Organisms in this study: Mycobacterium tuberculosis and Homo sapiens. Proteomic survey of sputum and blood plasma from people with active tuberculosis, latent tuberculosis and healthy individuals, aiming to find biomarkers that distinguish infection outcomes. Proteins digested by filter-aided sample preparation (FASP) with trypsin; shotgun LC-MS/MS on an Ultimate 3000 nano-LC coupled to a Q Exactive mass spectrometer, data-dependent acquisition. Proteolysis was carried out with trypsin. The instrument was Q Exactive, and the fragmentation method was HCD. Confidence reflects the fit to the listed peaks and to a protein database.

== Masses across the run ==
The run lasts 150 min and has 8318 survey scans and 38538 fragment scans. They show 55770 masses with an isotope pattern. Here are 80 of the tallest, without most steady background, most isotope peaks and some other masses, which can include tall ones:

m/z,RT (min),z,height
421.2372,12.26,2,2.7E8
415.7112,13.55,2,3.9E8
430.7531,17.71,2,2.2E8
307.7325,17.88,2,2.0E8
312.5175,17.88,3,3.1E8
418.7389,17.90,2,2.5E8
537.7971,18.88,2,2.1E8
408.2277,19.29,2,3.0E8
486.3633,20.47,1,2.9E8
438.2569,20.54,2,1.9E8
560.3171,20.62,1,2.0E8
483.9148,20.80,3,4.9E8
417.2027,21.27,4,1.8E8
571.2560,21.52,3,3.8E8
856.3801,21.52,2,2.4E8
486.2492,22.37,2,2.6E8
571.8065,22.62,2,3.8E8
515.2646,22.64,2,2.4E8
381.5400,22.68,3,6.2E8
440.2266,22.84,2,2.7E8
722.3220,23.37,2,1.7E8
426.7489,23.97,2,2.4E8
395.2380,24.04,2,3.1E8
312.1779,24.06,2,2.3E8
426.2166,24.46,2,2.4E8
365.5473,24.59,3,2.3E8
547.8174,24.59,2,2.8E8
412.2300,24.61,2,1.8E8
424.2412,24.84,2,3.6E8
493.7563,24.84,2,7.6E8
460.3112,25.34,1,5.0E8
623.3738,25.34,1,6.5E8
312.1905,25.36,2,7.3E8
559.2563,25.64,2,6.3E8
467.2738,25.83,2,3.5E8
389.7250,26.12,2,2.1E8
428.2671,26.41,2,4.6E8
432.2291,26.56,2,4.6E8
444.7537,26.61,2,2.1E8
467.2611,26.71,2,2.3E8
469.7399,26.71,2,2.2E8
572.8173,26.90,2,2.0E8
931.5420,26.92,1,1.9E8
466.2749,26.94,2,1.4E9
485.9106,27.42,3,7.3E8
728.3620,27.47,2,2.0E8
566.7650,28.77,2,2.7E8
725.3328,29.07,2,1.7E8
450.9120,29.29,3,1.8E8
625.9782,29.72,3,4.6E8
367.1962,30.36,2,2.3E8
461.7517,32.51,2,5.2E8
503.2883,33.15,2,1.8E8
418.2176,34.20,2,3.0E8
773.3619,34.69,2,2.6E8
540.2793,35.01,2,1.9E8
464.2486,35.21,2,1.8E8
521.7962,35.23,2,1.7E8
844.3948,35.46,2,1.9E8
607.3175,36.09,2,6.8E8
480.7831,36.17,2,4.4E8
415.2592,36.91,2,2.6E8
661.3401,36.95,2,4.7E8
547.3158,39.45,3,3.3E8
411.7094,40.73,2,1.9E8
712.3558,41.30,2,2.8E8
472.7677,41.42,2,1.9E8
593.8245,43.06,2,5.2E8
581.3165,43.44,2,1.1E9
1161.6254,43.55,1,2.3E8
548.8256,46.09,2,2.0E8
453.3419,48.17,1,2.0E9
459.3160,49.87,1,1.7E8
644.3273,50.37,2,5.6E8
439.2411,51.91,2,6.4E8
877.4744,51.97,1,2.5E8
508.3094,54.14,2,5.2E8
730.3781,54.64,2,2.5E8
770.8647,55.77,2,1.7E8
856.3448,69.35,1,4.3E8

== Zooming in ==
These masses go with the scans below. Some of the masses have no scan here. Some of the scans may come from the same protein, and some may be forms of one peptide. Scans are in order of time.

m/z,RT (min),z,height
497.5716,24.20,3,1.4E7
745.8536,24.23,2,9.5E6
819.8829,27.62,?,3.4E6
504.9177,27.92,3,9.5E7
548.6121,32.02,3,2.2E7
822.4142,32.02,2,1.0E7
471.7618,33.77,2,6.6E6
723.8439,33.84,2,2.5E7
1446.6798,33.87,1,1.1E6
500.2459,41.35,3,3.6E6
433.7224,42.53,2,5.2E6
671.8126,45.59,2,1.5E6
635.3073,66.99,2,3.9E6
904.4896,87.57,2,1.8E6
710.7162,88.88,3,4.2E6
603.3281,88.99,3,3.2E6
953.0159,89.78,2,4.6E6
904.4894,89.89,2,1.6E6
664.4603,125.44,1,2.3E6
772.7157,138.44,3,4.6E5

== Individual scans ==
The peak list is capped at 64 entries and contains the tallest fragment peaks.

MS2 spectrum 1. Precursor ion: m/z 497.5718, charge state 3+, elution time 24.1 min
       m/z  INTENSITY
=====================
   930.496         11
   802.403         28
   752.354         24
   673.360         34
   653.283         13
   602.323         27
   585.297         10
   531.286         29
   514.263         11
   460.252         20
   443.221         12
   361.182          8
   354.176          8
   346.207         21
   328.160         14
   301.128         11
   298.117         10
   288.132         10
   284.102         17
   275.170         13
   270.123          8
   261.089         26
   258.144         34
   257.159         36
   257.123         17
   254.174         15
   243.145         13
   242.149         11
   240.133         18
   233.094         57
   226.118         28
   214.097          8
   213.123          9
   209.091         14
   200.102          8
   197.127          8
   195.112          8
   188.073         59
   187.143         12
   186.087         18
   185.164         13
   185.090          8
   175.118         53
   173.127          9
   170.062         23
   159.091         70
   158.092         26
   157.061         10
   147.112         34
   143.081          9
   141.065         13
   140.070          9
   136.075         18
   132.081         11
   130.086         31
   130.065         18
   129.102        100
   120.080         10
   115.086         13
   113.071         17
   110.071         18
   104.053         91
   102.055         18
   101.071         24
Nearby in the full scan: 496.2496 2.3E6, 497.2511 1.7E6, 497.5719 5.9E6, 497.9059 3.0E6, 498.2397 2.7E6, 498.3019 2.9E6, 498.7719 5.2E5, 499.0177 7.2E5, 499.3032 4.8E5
Proposed sequence: MEWNKEAAANAQK (99%)
Protein: Cysteine-rich secretory protein 3 (CRISP3, P54108)
Peak annotations:
ion	m/z
y1+ +K	147.112
y2+ +Q	275.170
y3+ +A	346.207
y4+ +N	460.252
y5+ +A	531.286
y6+ +A	602.323
y7+ +A	673.360
y8+ +E	802.403
y9+ +K	930.496
b2+ +ME	261.089
y1-H2O+	129.102
y1-NH3+	130.086
y2-H2O+	257.159
y2-NH3+	258.144
y4-NH3+	443.221
y5-NH3+	514.263
y6-NH3+	585.297
a2+	233.094
int. AA-CO	115.086
int. AA	143.081
int. AN-CO	158.092
int. AN	186.087
int. AQ	200.102
int. NK	243.145
int. AAN	257.123
int. WN	301.128
int. AAAN	328.160
immonium Q	101.071
immonium E	102.055
immonium M	104.053
immonium W	159.091

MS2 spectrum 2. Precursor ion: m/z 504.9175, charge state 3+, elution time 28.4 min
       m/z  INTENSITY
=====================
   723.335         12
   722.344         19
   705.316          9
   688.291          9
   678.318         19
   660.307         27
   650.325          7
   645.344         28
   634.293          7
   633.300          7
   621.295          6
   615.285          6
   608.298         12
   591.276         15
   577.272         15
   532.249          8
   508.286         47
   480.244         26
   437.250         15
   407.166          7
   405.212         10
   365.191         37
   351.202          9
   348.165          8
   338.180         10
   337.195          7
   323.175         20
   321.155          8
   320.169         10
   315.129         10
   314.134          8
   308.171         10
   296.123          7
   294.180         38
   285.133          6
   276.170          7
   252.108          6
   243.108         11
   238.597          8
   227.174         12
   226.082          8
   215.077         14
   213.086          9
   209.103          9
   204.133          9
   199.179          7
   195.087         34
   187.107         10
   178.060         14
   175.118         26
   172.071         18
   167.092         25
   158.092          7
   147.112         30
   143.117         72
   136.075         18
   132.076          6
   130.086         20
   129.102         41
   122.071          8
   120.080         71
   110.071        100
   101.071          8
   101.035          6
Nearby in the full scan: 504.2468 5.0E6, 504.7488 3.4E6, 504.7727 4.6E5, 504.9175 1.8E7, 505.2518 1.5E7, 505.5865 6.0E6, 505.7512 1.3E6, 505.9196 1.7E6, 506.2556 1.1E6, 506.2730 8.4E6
Proposed sequence: [+57.0215]-LGHPDTLNQGEFK (45%); LGH[+57.0215]PDTLNQGEFK (25%); other (30%)
The fragments leave the site open.
Protein: Protein S100-A9 (S100A9, P06702), if the peptide is right
Peak annotations (top candidate):
ion	m/z
y1+ +K	147.112
y2+ +F	294.180
y4+ +GE	480.244
y5+ +Q	608.298
y6+ +N	722.344
b3+ +[+57.0215]-LGH	365.191
b5+ +PD	577.272
b6+ +T	678.318
y1-H2O+	129.102
y1-NH3+	130.086
y2-H2O+	276.170
y3-H2O+	405.212
y5-NH3+	591.276
y6-NH3+	705.316
b6-H2O+	660.307
a1+	143.117
a3+	337.195
a6+	650.325
int. GH-CO	167.092
int. GH	195.087
int. PD	213.086
int. NQ	243.108
int. PDT-H2O	296.123
int. PDT	314.134
int. QGE	315.129
int. GHPD	407.166
immonium Q	101.071
immonium H	110.071
immonium F	120.080

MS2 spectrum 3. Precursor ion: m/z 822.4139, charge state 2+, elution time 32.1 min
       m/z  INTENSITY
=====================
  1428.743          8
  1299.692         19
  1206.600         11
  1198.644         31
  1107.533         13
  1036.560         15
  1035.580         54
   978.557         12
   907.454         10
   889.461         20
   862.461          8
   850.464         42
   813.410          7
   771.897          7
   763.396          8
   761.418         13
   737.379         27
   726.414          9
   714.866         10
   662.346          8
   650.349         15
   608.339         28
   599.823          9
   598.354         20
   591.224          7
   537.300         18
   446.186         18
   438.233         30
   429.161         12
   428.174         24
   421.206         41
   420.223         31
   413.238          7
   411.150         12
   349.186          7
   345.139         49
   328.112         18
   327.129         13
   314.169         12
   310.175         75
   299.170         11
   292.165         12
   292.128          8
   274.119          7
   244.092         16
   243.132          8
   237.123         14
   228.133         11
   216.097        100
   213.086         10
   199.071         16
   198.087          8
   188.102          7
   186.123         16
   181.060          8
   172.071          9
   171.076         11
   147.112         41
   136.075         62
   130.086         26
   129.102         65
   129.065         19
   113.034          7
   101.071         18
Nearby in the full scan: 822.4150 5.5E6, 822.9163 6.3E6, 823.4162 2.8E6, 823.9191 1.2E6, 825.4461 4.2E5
Proposed sequence: TNETYGKLEAVQYK (99%)
Protein: Cystatin-A (CSTA, P01040)
Peak annotations:
ion	m/z
y1+ +K	147.112
y2+ +Y	310.175
y3+ +Q	438.233
y4+ +V	537.300
y5+ +A	608.339
y6+ +E	737.379
y7+ +L	850.464
y8+ +K	978.557
y9+ +G	1035.580
y10+ +Y	1198.644
y10++	599.823
y11+ +T	1299.692
y11++	650.349
y12+ +E	1428.743
y12++	714.866
y13++ +N	771.897
b2+ +TN	216.097
b3+ +E	345.139
b4+ +T	446.186
b8+	907.454
b10+ +EA	1107.533
b11+ +V	1206.600
y1-H2O+	129.102
y1-NH3+	130.086
y2-H2O+	292.165
y3-H2O+	420.223
y3-NH3+	421.206
b2-H2O+	198.087
b2-NH3+	199.071
b3-H2O+	327.129
b3-NH3+	328.112
b4-H2O+	428.174
b4-NH3+	429.161
a2+	188.102
p-H2O++	813.410
int. GK	186.123
int. VQ	228.133
int. LE	243.132
int. NE	244.092
int. QY	292.128
int. AVQ	299.170
int. LEA	314.169
int. YGK	349.186
int. LEAV	413.238
immonium Q	101.071
immonium Y	136.075

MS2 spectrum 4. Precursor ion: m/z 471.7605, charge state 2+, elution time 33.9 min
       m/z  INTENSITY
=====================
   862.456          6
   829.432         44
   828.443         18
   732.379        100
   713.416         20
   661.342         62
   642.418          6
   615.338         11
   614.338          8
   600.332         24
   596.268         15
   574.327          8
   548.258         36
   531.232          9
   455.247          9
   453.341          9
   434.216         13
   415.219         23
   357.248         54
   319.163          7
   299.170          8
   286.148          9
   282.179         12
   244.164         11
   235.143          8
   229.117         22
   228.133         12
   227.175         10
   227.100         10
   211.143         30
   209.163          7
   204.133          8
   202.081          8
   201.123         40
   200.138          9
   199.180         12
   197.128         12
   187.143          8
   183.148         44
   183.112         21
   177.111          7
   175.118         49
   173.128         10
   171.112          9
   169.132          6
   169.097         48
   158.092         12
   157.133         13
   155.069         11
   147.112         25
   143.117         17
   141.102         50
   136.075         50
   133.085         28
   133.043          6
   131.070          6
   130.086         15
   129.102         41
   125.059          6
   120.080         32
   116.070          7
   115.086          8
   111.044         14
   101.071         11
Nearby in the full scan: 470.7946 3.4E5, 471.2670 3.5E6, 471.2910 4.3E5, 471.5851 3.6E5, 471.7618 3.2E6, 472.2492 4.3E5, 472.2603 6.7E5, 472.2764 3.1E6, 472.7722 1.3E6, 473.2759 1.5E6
Proposed sequence: LPALNMQR (99%)
Protein: Myeloperoxidase (MPO, P05164)
Peak annotations:
ion	m/z
y1+ +R	175.118
y3+ +MQ	434.216
y4+ +N	548.258
y5+ +L	661.342
y6+ +A	732.379
y7+ +P	829.432
y7++	415.219
b2+ +LP	211.143
b3+ +A	282.179
y1-NH3+	158.092
y2-NH3+	286.148
y4-NH3+	531.232
a2+	183.148
int. ALN	299.170
immonium Q	101.071

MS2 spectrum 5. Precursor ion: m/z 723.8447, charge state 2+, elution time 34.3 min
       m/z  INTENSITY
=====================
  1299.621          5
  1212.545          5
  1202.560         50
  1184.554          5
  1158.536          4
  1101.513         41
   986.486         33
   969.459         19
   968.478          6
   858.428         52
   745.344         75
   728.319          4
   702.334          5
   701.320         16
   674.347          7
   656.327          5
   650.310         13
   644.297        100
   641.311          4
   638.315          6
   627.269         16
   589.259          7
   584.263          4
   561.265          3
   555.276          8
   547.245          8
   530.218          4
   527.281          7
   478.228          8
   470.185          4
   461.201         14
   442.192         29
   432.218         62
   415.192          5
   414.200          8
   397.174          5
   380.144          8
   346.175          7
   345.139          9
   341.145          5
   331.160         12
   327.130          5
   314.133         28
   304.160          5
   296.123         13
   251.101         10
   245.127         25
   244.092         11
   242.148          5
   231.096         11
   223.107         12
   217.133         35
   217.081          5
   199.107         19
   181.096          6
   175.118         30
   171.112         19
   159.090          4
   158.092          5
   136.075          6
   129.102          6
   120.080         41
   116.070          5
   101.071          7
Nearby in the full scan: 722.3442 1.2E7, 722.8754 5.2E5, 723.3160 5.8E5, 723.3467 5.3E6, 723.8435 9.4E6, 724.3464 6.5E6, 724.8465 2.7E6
Proposed sequence: FPTDQLTPDQER (99%)
Protein: Myeloperoxidase (MPO, P05164)
Peak annotations:
ion	m/z
y1+ +R	175.118
y2+ +E	304.160
y3+ +Q	432.218
y4+ +D	547.245
y5+ +P	644.297
y6+ +T	745.344
y7+ +L	858.428
y8+ +Q	986.486
y9+ +D	1101.513
y10+ +T	1202.560
y11+ +P	1299.621
y11++	650.310
b2+ +FP	245.127
b3+ +T	346.175
b4+ +D	461.201
b5+ +Q	589.259
y1-NH3+	158.092
y3-NH3+	415.192
y4-NH3+	530.218
y5-NH3+	627.269
y6-NH3+	728.319
y8-H2O+	968.478
y8-NH3+	969.459
y10-H2O+	1184.554
y11-H2O++	641.311
a2+	217.133
a5+	561.265
int. PT-CO	171.112
int. PT-H2O	181.096
int. PT	199.107
int. TD	217.081
int. QL	242.148
int. DQ	244.092
int. PTD-H2O	296.123
int. PTD	314.133
int. TDQ-H2O	327.130
int. PDQ	341.145
int. TDQ	345.139
int. PTDQ	442.192
int. PDQE	470.185
int. PTDQL	555.276
int. PTDQLT	656.327
immonium Q	101.071
immonium F	120.080

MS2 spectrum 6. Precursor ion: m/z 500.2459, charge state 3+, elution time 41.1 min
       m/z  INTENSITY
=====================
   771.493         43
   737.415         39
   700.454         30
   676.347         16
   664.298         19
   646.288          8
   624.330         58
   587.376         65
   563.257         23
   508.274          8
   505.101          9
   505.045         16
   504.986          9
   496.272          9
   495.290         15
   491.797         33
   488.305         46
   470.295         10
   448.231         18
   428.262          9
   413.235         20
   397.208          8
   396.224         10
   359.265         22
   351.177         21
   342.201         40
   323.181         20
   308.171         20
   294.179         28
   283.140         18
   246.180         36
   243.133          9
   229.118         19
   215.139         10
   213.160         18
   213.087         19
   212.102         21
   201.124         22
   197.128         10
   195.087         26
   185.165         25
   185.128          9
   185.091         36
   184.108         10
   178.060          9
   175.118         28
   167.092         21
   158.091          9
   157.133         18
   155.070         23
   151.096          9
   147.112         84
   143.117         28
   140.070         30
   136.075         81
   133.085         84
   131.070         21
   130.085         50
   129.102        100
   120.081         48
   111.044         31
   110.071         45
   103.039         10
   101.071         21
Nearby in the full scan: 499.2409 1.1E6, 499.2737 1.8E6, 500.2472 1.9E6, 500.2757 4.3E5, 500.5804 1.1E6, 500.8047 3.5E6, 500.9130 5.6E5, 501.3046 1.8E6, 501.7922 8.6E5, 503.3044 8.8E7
Proposed sequence: [+43.0058]-LGHPDTLNQGEFK (80%); other (20%)
Protein: Protein S100-A9 (S100A9, P06702), if the peptide is right
Peak annotations:
ion	m/z
y1+ +K	147.112
y2+ +F	294.179
b3+ +[+43.0058]-LGH	351.177
b4+ +P	448.231
b5+ +D	563.257
b6+ +T	664.298
y1-NH3+	130.085
b6-H2O+	646.288
a1+	129.102
a3+	323.181
immonium Q	101.071
immonium H	110.071
immonium F	120.081

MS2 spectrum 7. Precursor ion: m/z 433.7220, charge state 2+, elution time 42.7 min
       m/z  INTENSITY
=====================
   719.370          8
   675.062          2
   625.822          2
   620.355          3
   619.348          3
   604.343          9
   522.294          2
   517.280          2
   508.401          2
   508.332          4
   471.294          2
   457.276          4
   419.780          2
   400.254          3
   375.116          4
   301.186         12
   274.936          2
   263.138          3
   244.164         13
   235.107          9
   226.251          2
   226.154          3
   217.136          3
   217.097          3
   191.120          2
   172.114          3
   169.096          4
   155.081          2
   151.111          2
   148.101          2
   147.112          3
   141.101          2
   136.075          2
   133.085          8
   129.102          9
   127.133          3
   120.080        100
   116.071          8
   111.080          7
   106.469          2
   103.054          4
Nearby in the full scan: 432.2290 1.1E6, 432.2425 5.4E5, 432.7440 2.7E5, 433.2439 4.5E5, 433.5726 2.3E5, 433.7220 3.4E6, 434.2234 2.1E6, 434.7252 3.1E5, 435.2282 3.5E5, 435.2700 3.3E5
Proposed sequence: FDFGVGPK (99%)
Protein: Cysteine-rich secretory protein 3 (CRISP3, P54108)
Peak annotations:
ion	m/z
y1+ +K	147.112
y2+ +P	244.164
y3+ +G	301.186
y4+ +V	400.254
y5+ +G	457.276
y6+ +F	604.343
y7+ +D	719.370
y1-H2O+	129.102
y2-H2O+	226.154
a2+	235.107
int. GP	155.081
immonium F	120.080

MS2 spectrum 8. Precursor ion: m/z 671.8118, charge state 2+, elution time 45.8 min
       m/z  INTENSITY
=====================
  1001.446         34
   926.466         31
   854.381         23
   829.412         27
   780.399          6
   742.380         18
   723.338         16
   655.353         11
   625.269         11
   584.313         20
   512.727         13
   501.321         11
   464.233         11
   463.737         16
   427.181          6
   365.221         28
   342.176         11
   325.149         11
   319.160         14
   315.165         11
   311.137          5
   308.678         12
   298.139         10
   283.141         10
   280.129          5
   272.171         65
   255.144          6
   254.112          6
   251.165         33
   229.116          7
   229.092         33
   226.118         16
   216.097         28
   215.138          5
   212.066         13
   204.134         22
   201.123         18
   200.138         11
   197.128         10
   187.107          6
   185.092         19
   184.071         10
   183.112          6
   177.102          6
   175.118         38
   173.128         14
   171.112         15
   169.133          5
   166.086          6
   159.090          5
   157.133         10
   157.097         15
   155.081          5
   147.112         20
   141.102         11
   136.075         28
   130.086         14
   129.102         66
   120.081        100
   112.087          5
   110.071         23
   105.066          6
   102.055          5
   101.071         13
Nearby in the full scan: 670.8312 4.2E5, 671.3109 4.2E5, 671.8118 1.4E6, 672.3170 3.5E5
Proposed sequence: NNIFMSNSYPR (99%)
Protein: Myeloperoxidase (MPO, P05164)
Peak annotations:
ion	m/z
y1+ +R	175.118
y2+ +P	272.171
y6+	723.338
y7+ +M	854.381
y8+ +F	1001.446
b2+ +NN	229.092
b3+ +I	342.176
y2-NH3+	255.144
b2-NH3+	212.066
b3-NH3+	325.149
immonium R-NH3	112.087
immonium F	120.081
immonium Y	136.075

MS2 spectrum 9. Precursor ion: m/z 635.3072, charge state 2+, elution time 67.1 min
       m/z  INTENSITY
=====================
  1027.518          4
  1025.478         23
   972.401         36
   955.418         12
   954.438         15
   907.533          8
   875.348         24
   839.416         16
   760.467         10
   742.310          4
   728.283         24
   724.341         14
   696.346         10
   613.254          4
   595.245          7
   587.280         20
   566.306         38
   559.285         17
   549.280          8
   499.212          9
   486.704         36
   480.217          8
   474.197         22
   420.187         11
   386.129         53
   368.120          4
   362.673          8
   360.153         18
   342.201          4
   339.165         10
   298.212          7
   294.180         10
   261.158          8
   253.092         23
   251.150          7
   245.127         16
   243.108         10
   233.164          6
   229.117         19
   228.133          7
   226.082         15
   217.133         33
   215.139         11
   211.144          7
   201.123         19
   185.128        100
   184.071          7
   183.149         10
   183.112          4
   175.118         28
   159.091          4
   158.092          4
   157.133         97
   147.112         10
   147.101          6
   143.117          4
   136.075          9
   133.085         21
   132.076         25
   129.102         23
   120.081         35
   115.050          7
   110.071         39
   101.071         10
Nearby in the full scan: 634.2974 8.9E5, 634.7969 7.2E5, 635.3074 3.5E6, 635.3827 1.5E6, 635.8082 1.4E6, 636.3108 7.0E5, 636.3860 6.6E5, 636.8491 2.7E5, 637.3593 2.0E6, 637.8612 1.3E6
Proposed sequence: ALLPFDNLHDD (99%)
Protein: Myeloperoxidase (MPO, P05164) (or a close relative)
Peak annotations:
ion	m/z
y3+ +HDD	386.129
y4+ +L	499.212
y5+ +N	613.254
y6+ +D	728.283
y7+ +F	875.348
y8+ +P	972.401
y8++	486.704
b2+ +AL	185.128
b3+ +L	298.212
y3-H2O+	368.120
y5-H2O+	595.245
a2+	157.133
int. LP-CO	183.149
int. LP	211.144
int. PF-CO	217.133
int. NL	228.133
int. PF	245.127
int. LH	251.150
int. HD	253.092
int. PFD	360.153
int. PFDN	474.197
int. DNLH	480.217
int. PFDNL	587.280
int. PFDNLH	724.341
immonium H	110.071
immonium F	120.081

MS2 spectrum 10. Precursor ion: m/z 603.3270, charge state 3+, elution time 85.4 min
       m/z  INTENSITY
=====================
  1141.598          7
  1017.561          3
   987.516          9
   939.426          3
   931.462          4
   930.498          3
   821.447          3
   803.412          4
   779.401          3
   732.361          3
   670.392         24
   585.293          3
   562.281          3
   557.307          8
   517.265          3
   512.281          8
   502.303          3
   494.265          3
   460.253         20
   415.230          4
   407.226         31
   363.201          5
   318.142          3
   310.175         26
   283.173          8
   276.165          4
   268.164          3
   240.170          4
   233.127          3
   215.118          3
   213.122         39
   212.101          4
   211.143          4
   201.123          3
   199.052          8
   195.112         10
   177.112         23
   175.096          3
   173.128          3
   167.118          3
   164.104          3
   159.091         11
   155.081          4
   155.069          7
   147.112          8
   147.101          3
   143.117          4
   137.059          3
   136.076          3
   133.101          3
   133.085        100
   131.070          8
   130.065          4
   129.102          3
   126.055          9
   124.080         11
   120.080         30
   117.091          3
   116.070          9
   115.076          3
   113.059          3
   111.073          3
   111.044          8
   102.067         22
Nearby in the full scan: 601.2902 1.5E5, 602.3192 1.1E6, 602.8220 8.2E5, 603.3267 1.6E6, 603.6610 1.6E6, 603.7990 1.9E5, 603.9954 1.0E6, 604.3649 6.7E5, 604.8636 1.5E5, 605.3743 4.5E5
Proposed sequence: IPPPPPAPYGPGIFPPPP (99%)
Protein: Submaxillary gland androgen-regulated protein 3B (SMR3B, P02814)
Peak annotations:
ion	m/z
y1+ +P	116.070
y2+ +P	213.122
y3+ +P	310.175
y4+ +P	407.226
y8+	821.447
b2+ +IP	211.143
b5+ +PPP	502.303
b7+ +PA	670.392
b9+ +PY	930.498
b10+ +G	987.516
b12+ +PG	1141.598
y2-H2O+	195.112
int. GPG	212.101
int. PGI	268.164
int. PYG	318.142
int. PPPA	363.201
int. PGIF	415.230
int. PPPPA	460.253
int. PGIFP	512.281
int. PPPPPA	557.307
immonium F	120.080
immonium Y	136.076

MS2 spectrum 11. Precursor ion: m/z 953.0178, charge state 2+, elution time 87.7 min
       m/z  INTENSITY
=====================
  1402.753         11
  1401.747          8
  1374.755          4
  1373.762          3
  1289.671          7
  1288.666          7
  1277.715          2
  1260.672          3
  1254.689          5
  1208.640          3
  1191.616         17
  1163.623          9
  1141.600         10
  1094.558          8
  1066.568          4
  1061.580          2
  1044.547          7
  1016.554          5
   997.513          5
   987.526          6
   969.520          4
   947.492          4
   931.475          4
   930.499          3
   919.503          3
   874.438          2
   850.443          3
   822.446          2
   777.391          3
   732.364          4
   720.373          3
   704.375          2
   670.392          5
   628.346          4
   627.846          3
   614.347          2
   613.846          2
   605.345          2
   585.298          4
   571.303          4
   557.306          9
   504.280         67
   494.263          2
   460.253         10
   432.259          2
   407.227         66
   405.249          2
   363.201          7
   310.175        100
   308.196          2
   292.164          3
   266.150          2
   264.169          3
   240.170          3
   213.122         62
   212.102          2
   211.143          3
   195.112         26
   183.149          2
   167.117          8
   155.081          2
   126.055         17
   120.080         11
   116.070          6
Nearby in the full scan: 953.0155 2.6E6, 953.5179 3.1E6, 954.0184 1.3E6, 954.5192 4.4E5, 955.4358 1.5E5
Compared with scan 10, this peptide measures about 97.06 Da heavier. Shared peaks include scan 10's b7+, b9+, b10+, b12+, y1+, y2+, y3+ and y4+.
Proposed sequence: IPPPPPAPYGPGIFPPPPP (99%)
Protein: Submaxillary gland androgen-regulated protein 3B (SMR3B, P02814)
Peak annotations:
ion	m/z
y1+ +P	116.070
y2+ +P	213.122
y3+ +P	310.175
y4+ +P	407.227
y5+ +P	504.280
b2+ +IP	211.143
b3+ +P	308.196
b4+ +P	405.249
b7+ +PPA	670.392
b9+ +PY	930.499
b10+ +G	987.526
b12+ +PG	1141.600
b13+ +I	1254.689
b14+ +F	1401.747
y2-H2O+	195.112
y3-H2O+	292.164
b10-H2O+	969.520
b11-H2O+	1066.568
a2+	183.149
a14+	1373.762
int. GP	155.081
int. GPG	212.102
int. PPA	266.150
int. PPPA	363.201
int. PPPPA	460.253
int. PPPPPA	557.306
int. PYGPGI	585.298
immonium F	120.080
a14+ M+1	1374.755
b14+ M+1	1402.753

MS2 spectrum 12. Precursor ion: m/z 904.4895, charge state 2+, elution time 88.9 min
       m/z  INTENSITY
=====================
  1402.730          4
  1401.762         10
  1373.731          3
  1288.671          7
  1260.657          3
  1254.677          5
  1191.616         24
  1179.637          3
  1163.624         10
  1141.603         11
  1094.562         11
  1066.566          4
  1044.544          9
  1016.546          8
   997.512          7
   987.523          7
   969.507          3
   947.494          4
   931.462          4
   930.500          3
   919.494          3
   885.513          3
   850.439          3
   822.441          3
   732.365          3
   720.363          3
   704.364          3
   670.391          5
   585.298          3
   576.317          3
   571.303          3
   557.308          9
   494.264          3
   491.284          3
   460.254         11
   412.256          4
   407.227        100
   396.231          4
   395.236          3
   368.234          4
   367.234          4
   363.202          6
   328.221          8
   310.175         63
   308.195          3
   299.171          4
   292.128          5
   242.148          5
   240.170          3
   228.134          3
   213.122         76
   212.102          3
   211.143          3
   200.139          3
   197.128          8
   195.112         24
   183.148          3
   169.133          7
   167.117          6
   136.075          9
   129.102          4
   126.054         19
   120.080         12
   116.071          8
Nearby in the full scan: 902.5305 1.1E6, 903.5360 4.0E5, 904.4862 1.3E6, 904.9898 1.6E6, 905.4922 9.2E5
Same neutral mass as scan 10, at another charge, but 3 min later. Shared peaks include that scan's b7+, b9+, b10+, b12+, y1+, y2+, y3+ and y4+.
Proposed sequence: IPPPPPAPYGPGIFPPPP (99%)
Protein: Submaxillary gland androgen-regulated protein 3B (SMR3B, P02814)
Peak annotations:
ion	m/z
y1+ +P	116.071
y2+ +P	213.122
y3+ +P	310.175
y4+ +P	407.227
b2+ +IP	211.143
b3+ +P	308.195
b7+	670.391
b9+ +PY	930.500
b10+ +G	987.523
b12+ +PG	1141.603
b13+ +I	1254.677
b14+ +F	1401.762
y2-H2O+	195.112
b10-H2O+	969.507
b11-H2O+	1066.566
a2+	183.148
int. GPG	212.102
int. PPPA	363.202
int. PPPPA	460.254
int. PPPPPA	557.308
int. PYGPGI	585.298
immonium F	120.080
immonium Y	136.075

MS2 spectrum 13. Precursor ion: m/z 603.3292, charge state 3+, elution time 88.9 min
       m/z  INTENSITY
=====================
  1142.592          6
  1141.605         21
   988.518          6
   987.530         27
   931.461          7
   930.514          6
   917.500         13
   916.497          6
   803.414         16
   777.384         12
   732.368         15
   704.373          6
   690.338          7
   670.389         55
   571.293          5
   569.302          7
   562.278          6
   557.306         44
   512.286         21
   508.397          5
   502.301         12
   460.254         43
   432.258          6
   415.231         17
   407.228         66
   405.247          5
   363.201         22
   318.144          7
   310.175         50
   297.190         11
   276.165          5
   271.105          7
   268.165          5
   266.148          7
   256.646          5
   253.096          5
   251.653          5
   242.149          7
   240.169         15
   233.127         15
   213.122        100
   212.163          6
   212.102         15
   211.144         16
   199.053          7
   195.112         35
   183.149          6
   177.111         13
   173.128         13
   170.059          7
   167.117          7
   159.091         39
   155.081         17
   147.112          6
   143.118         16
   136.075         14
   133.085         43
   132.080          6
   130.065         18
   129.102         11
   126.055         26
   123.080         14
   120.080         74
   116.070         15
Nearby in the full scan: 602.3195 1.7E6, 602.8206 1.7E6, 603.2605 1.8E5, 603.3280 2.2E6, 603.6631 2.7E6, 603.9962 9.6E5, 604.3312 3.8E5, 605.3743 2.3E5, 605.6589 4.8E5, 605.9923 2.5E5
The same neutral mass as scan 12, in a different charge state and at about the same time. Recurring here: scan 12's b7+, b9+, b10+, b12+, y1+, y2+, y3+ and y4+.
Proposed sequence: IPPPPPAPYGPGIFPPPP (99%)
Protein: Submaxillary gland androgen-regulated protein 3B (SMR3B, P02814)
Peak annotations:
ion	m/z
y1+ +P	116.070
y2+ +P	213.122
y3+ +P	310.175
y4+ +P	407.228
b2+ +IP	211.144
b4+ +PP	405.247
b5+ +P	502.301
b7+ +PA	670.389
b9+ +PY	930.514
b10+ +G	987.530
b12+ +PG	1141.605
y2-H2O+	195.112
a2+	183.149
int. GP	155.081
int. GPG	212.102
int. PPA	266.148
int. PGI	268.165
int. PYG	318.144
int. PPPA	363.201
int. PGIF	415.231
int. PPPPA	460.254
int. PGIFP	512.286
int. PPPPPA	557.306
immonium F	120.080
immonium Y	136.075

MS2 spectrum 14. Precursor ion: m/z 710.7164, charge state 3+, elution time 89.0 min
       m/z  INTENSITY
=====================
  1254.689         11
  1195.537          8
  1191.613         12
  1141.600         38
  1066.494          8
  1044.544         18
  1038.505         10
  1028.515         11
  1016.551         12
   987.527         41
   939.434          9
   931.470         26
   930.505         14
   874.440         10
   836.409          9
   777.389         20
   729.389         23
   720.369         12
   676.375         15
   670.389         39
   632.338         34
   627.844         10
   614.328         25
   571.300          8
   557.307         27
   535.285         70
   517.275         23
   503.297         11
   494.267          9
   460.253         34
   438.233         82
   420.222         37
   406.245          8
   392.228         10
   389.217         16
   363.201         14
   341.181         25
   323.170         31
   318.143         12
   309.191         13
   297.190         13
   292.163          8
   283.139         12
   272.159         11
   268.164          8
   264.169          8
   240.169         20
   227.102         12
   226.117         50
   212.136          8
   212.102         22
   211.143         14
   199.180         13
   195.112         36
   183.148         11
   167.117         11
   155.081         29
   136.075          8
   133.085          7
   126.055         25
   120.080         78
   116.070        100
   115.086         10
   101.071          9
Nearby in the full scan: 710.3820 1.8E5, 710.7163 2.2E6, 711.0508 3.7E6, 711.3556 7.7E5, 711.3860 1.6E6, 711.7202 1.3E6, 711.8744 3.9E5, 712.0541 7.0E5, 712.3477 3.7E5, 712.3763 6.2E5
Compared with scan 11, this peptide measures about 225.11 Da heavier. The peaks in common include that scan's b2+, b7+, b9+, b10+, b12+, b13+ and y1+. Shifted by that mass: that scan's y2+ to 438.233 (y4+ here), y3+ to 535.285 (y5+ here), y4+ to 632.338 (y6+ here), y5+ to 729.389 (y7+ here).
Proposed sequence: IPPPPPAPYGPGIFPPPPPQP (99%)
Protein: Submaxillary gland androgen-regulated protein 3B (SMR3B, P02814)
Peak annotations:
ion	m/z
y1+ +P	116.070
y3+ +PQ	341.181
y4+ +P	438.233
y5+ +P	535.285
y6+ +P	632.338
y7+ +P	729.389
b2+ +IP	211.143
b7+	670.389
b9+ +PY	930.505
b10+ +G	987.527
b12+ +PG	1141.600
b13+ +I	1254.689
y2-H2O+	226.117
y2-NH3+	227.102
y3-H2O+	323.170
y4-H2O+	420.222
a2+	183.148
int. GP	155.081
int. PP-CO	167.117
int. PP	195.112
int. GPG	212.102
int. PGI	268.164
int. PPP	292.163
int. PYG	318.143
int. PPPA	363.201
int. PPPP	389.217
int. PPPPA	460.253
int. PPPPQ	517.275
int. PPPPPA	557.307
int. PPPPPQ	614.328
immonium Q	101.071
immonium F	120.080
immonium Y	136.075

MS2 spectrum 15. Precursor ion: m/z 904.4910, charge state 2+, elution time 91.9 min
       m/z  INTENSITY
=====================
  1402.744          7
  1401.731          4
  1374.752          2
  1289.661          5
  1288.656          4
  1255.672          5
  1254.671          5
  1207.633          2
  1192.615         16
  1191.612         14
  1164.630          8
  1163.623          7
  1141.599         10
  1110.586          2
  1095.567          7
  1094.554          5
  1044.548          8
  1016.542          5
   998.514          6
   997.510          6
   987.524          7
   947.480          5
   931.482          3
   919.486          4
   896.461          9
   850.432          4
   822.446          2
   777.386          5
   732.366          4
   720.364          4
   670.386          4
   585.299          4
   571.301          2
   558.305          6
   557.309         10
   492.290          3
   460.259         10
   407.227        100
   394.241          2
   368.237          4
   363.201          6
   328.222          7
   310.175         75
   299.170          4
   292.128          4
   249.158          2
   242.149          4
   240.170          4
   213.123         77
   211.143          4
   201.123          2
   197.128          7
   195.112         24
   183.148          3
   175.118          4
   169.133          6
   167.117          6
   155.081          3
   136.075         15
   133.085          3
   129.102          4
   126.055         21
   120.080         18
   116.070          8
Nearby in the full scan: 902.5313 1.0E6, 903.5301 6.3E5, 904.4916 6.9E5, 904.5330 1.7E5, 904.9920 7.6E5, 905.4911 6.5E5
Same neutral mass as scan 13, in a different charge state, but 3 min later. Shared peaks include that scan's b2+, b7+, b10+, b12+, y1+, y2+, y3+ and y4+.
Proposed sequence: IPPPPPAPYGPGIFPPPP (99%)
Protein: Submaxillary gland androgen-regulated protein 3B (SMR3B, P02814)
Peak annotations:
ion	m/z
y1+ +P	116.070
y2+ +P	213.123
y3+ +P	310.175
y4+ +P	407.227
b2+ +IP	211.143
b7+	670.386
b10+ +PYG	987.524
b12+ +PG	1141.599
b13+ +I	1254.671
y2-H2O+	195.112
a2+	183.148
int. GP	155.081
int. PPPA	363.201
int. PPPPPA	557.309
int. PYGPGI	585.299
immonium F	120.080
immonium Y	136.075
b13+ M+1	1255.672

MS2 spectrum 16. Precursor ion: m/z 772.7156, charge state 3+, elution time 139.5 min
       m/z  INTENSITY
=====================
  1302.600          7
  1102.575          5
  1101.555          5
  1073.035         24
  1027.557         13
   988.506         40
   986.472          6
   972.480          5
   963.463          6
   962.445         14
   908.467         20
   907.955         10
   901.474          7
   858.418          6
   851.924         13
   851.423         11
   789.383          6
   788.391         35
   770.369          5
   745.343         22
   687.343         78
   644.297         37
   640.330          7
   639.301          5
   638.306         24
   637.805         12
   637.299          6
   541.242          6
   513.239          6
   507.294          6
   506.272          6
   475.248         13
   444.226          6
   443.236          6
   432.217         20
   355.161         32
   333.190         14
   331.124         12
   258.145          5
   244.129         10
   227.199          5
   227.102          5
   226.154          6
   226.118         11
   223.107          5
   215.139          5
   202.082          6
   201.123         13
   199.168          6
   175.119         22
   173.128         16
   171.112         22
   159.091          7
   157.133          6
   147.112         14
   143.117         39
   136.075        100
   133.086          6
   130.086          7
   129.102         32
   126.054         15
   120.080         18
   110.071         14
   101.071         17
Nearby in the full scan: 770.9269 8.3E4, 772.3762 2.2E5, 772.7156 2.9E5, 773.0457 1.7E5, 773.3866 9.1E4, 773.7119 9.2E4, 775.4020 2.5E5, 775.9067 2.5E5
Relative to scan 5, this peptide measures about 869.45 Da heavier. Shared peaks include that scan's y1+, y3+, y5+, y6+, y7+ and y8+.
Proposed sequence: AVSN[+0.9840]EIVRFPTDQLTPDQER (80%); other (20%)
Protein: Myeloperoxidase (MPO, P05164), if the peptide is right
Peak annotations:
ion	m/z
y1+ +R	175.119
y3+ +QE	432.217
y5+ +PD	644.297
y6+ +T	745.343
y7+ +L	858.418
y8+ +Q	986.472
y14++	851.423
y15++ +I	907.955
y16++ +E	972.480
b2+ +AV	171.112
b3+ +S	258.145
b4-H2O+	355.161
a2+	143.117
immonium Q	101.071
immonium F	120.080
y14++ M+1	851.924

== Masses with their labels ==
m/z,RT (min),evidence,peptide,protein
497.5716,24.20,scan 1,MEWNKEAAANAQK,CRISP3
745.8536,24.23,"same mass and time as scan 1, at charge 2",MEWNKEAAANAQK,CRISP3
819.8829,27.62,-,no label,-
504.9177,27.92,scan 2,[+57.0215]-LGHPDTLNQGEFK (only a guess),"S100A9, if the peptide is right"
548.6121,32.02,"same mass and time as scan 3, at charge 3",TNETYGKLEAVQYK,CSTA
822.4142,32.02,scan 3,TNETYGKLEAVQYK,CSTA
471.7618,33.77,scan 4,LPALNMQR,MPO
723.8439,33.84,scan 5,FPTDQLTPDQER,MPO
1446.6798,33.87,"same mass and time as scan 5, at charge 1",FPTDQLTPDQER,MPO
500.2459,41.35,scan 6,[+43.0058]-LGHPDTLNQGEFK (uncertain),"S100A9, if the peptide is right"
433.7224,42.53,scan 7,FDFGVGPK,CRISP3
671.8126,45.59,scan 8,NNIFMSNSYPR,MPO
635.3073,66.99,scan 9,ALLPFDNLHDD,MPO (or a close relative)
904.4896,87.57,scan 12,IPPPPPAPYGPGIFPPPP,SMR3B
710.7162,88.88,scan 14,IPPPPPAPYGPGIFPPPPPQP,SMR3B
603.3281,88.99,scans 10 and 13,IPPPPPAPYGPGIFPPPP,SMR3B
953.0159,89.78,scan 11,IPPPPPAPYGPGIFPPPPP,SMR3B
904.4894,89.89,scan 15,IPPPPPAPYGPGIFPPPP,SMR3B
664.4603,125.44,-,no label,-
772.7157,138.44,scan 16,AVSN[+0.9840]EIVRFPTDQLTPDQER (uncertain),"MPO, if the peptide is right"

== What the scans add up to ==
- Scans 1 and 7: 2 peptides of Cysteine-rich secretory protein 3 (CRISP3, P54108). These scans cover residues 63-75 and 123-130 of its 245 residues.
- Scans 4, 5, 8 and 9: 4 peptides of Myeloperoxidase (MPO, P05164). These scans cover residues 237-248, 375-385, 583-590 and 715-725 of its 745 residues. 1 of the peptides could also come from a close relative. Scan 16 may belong here too.
- Scans 10, 11, 12, 13, 14 and 15: 3 peptides of Submaxillary gland androgen-regulated protein 3B (SMR3B, P02814). These scans cover residues 59-79 of its 79 residues.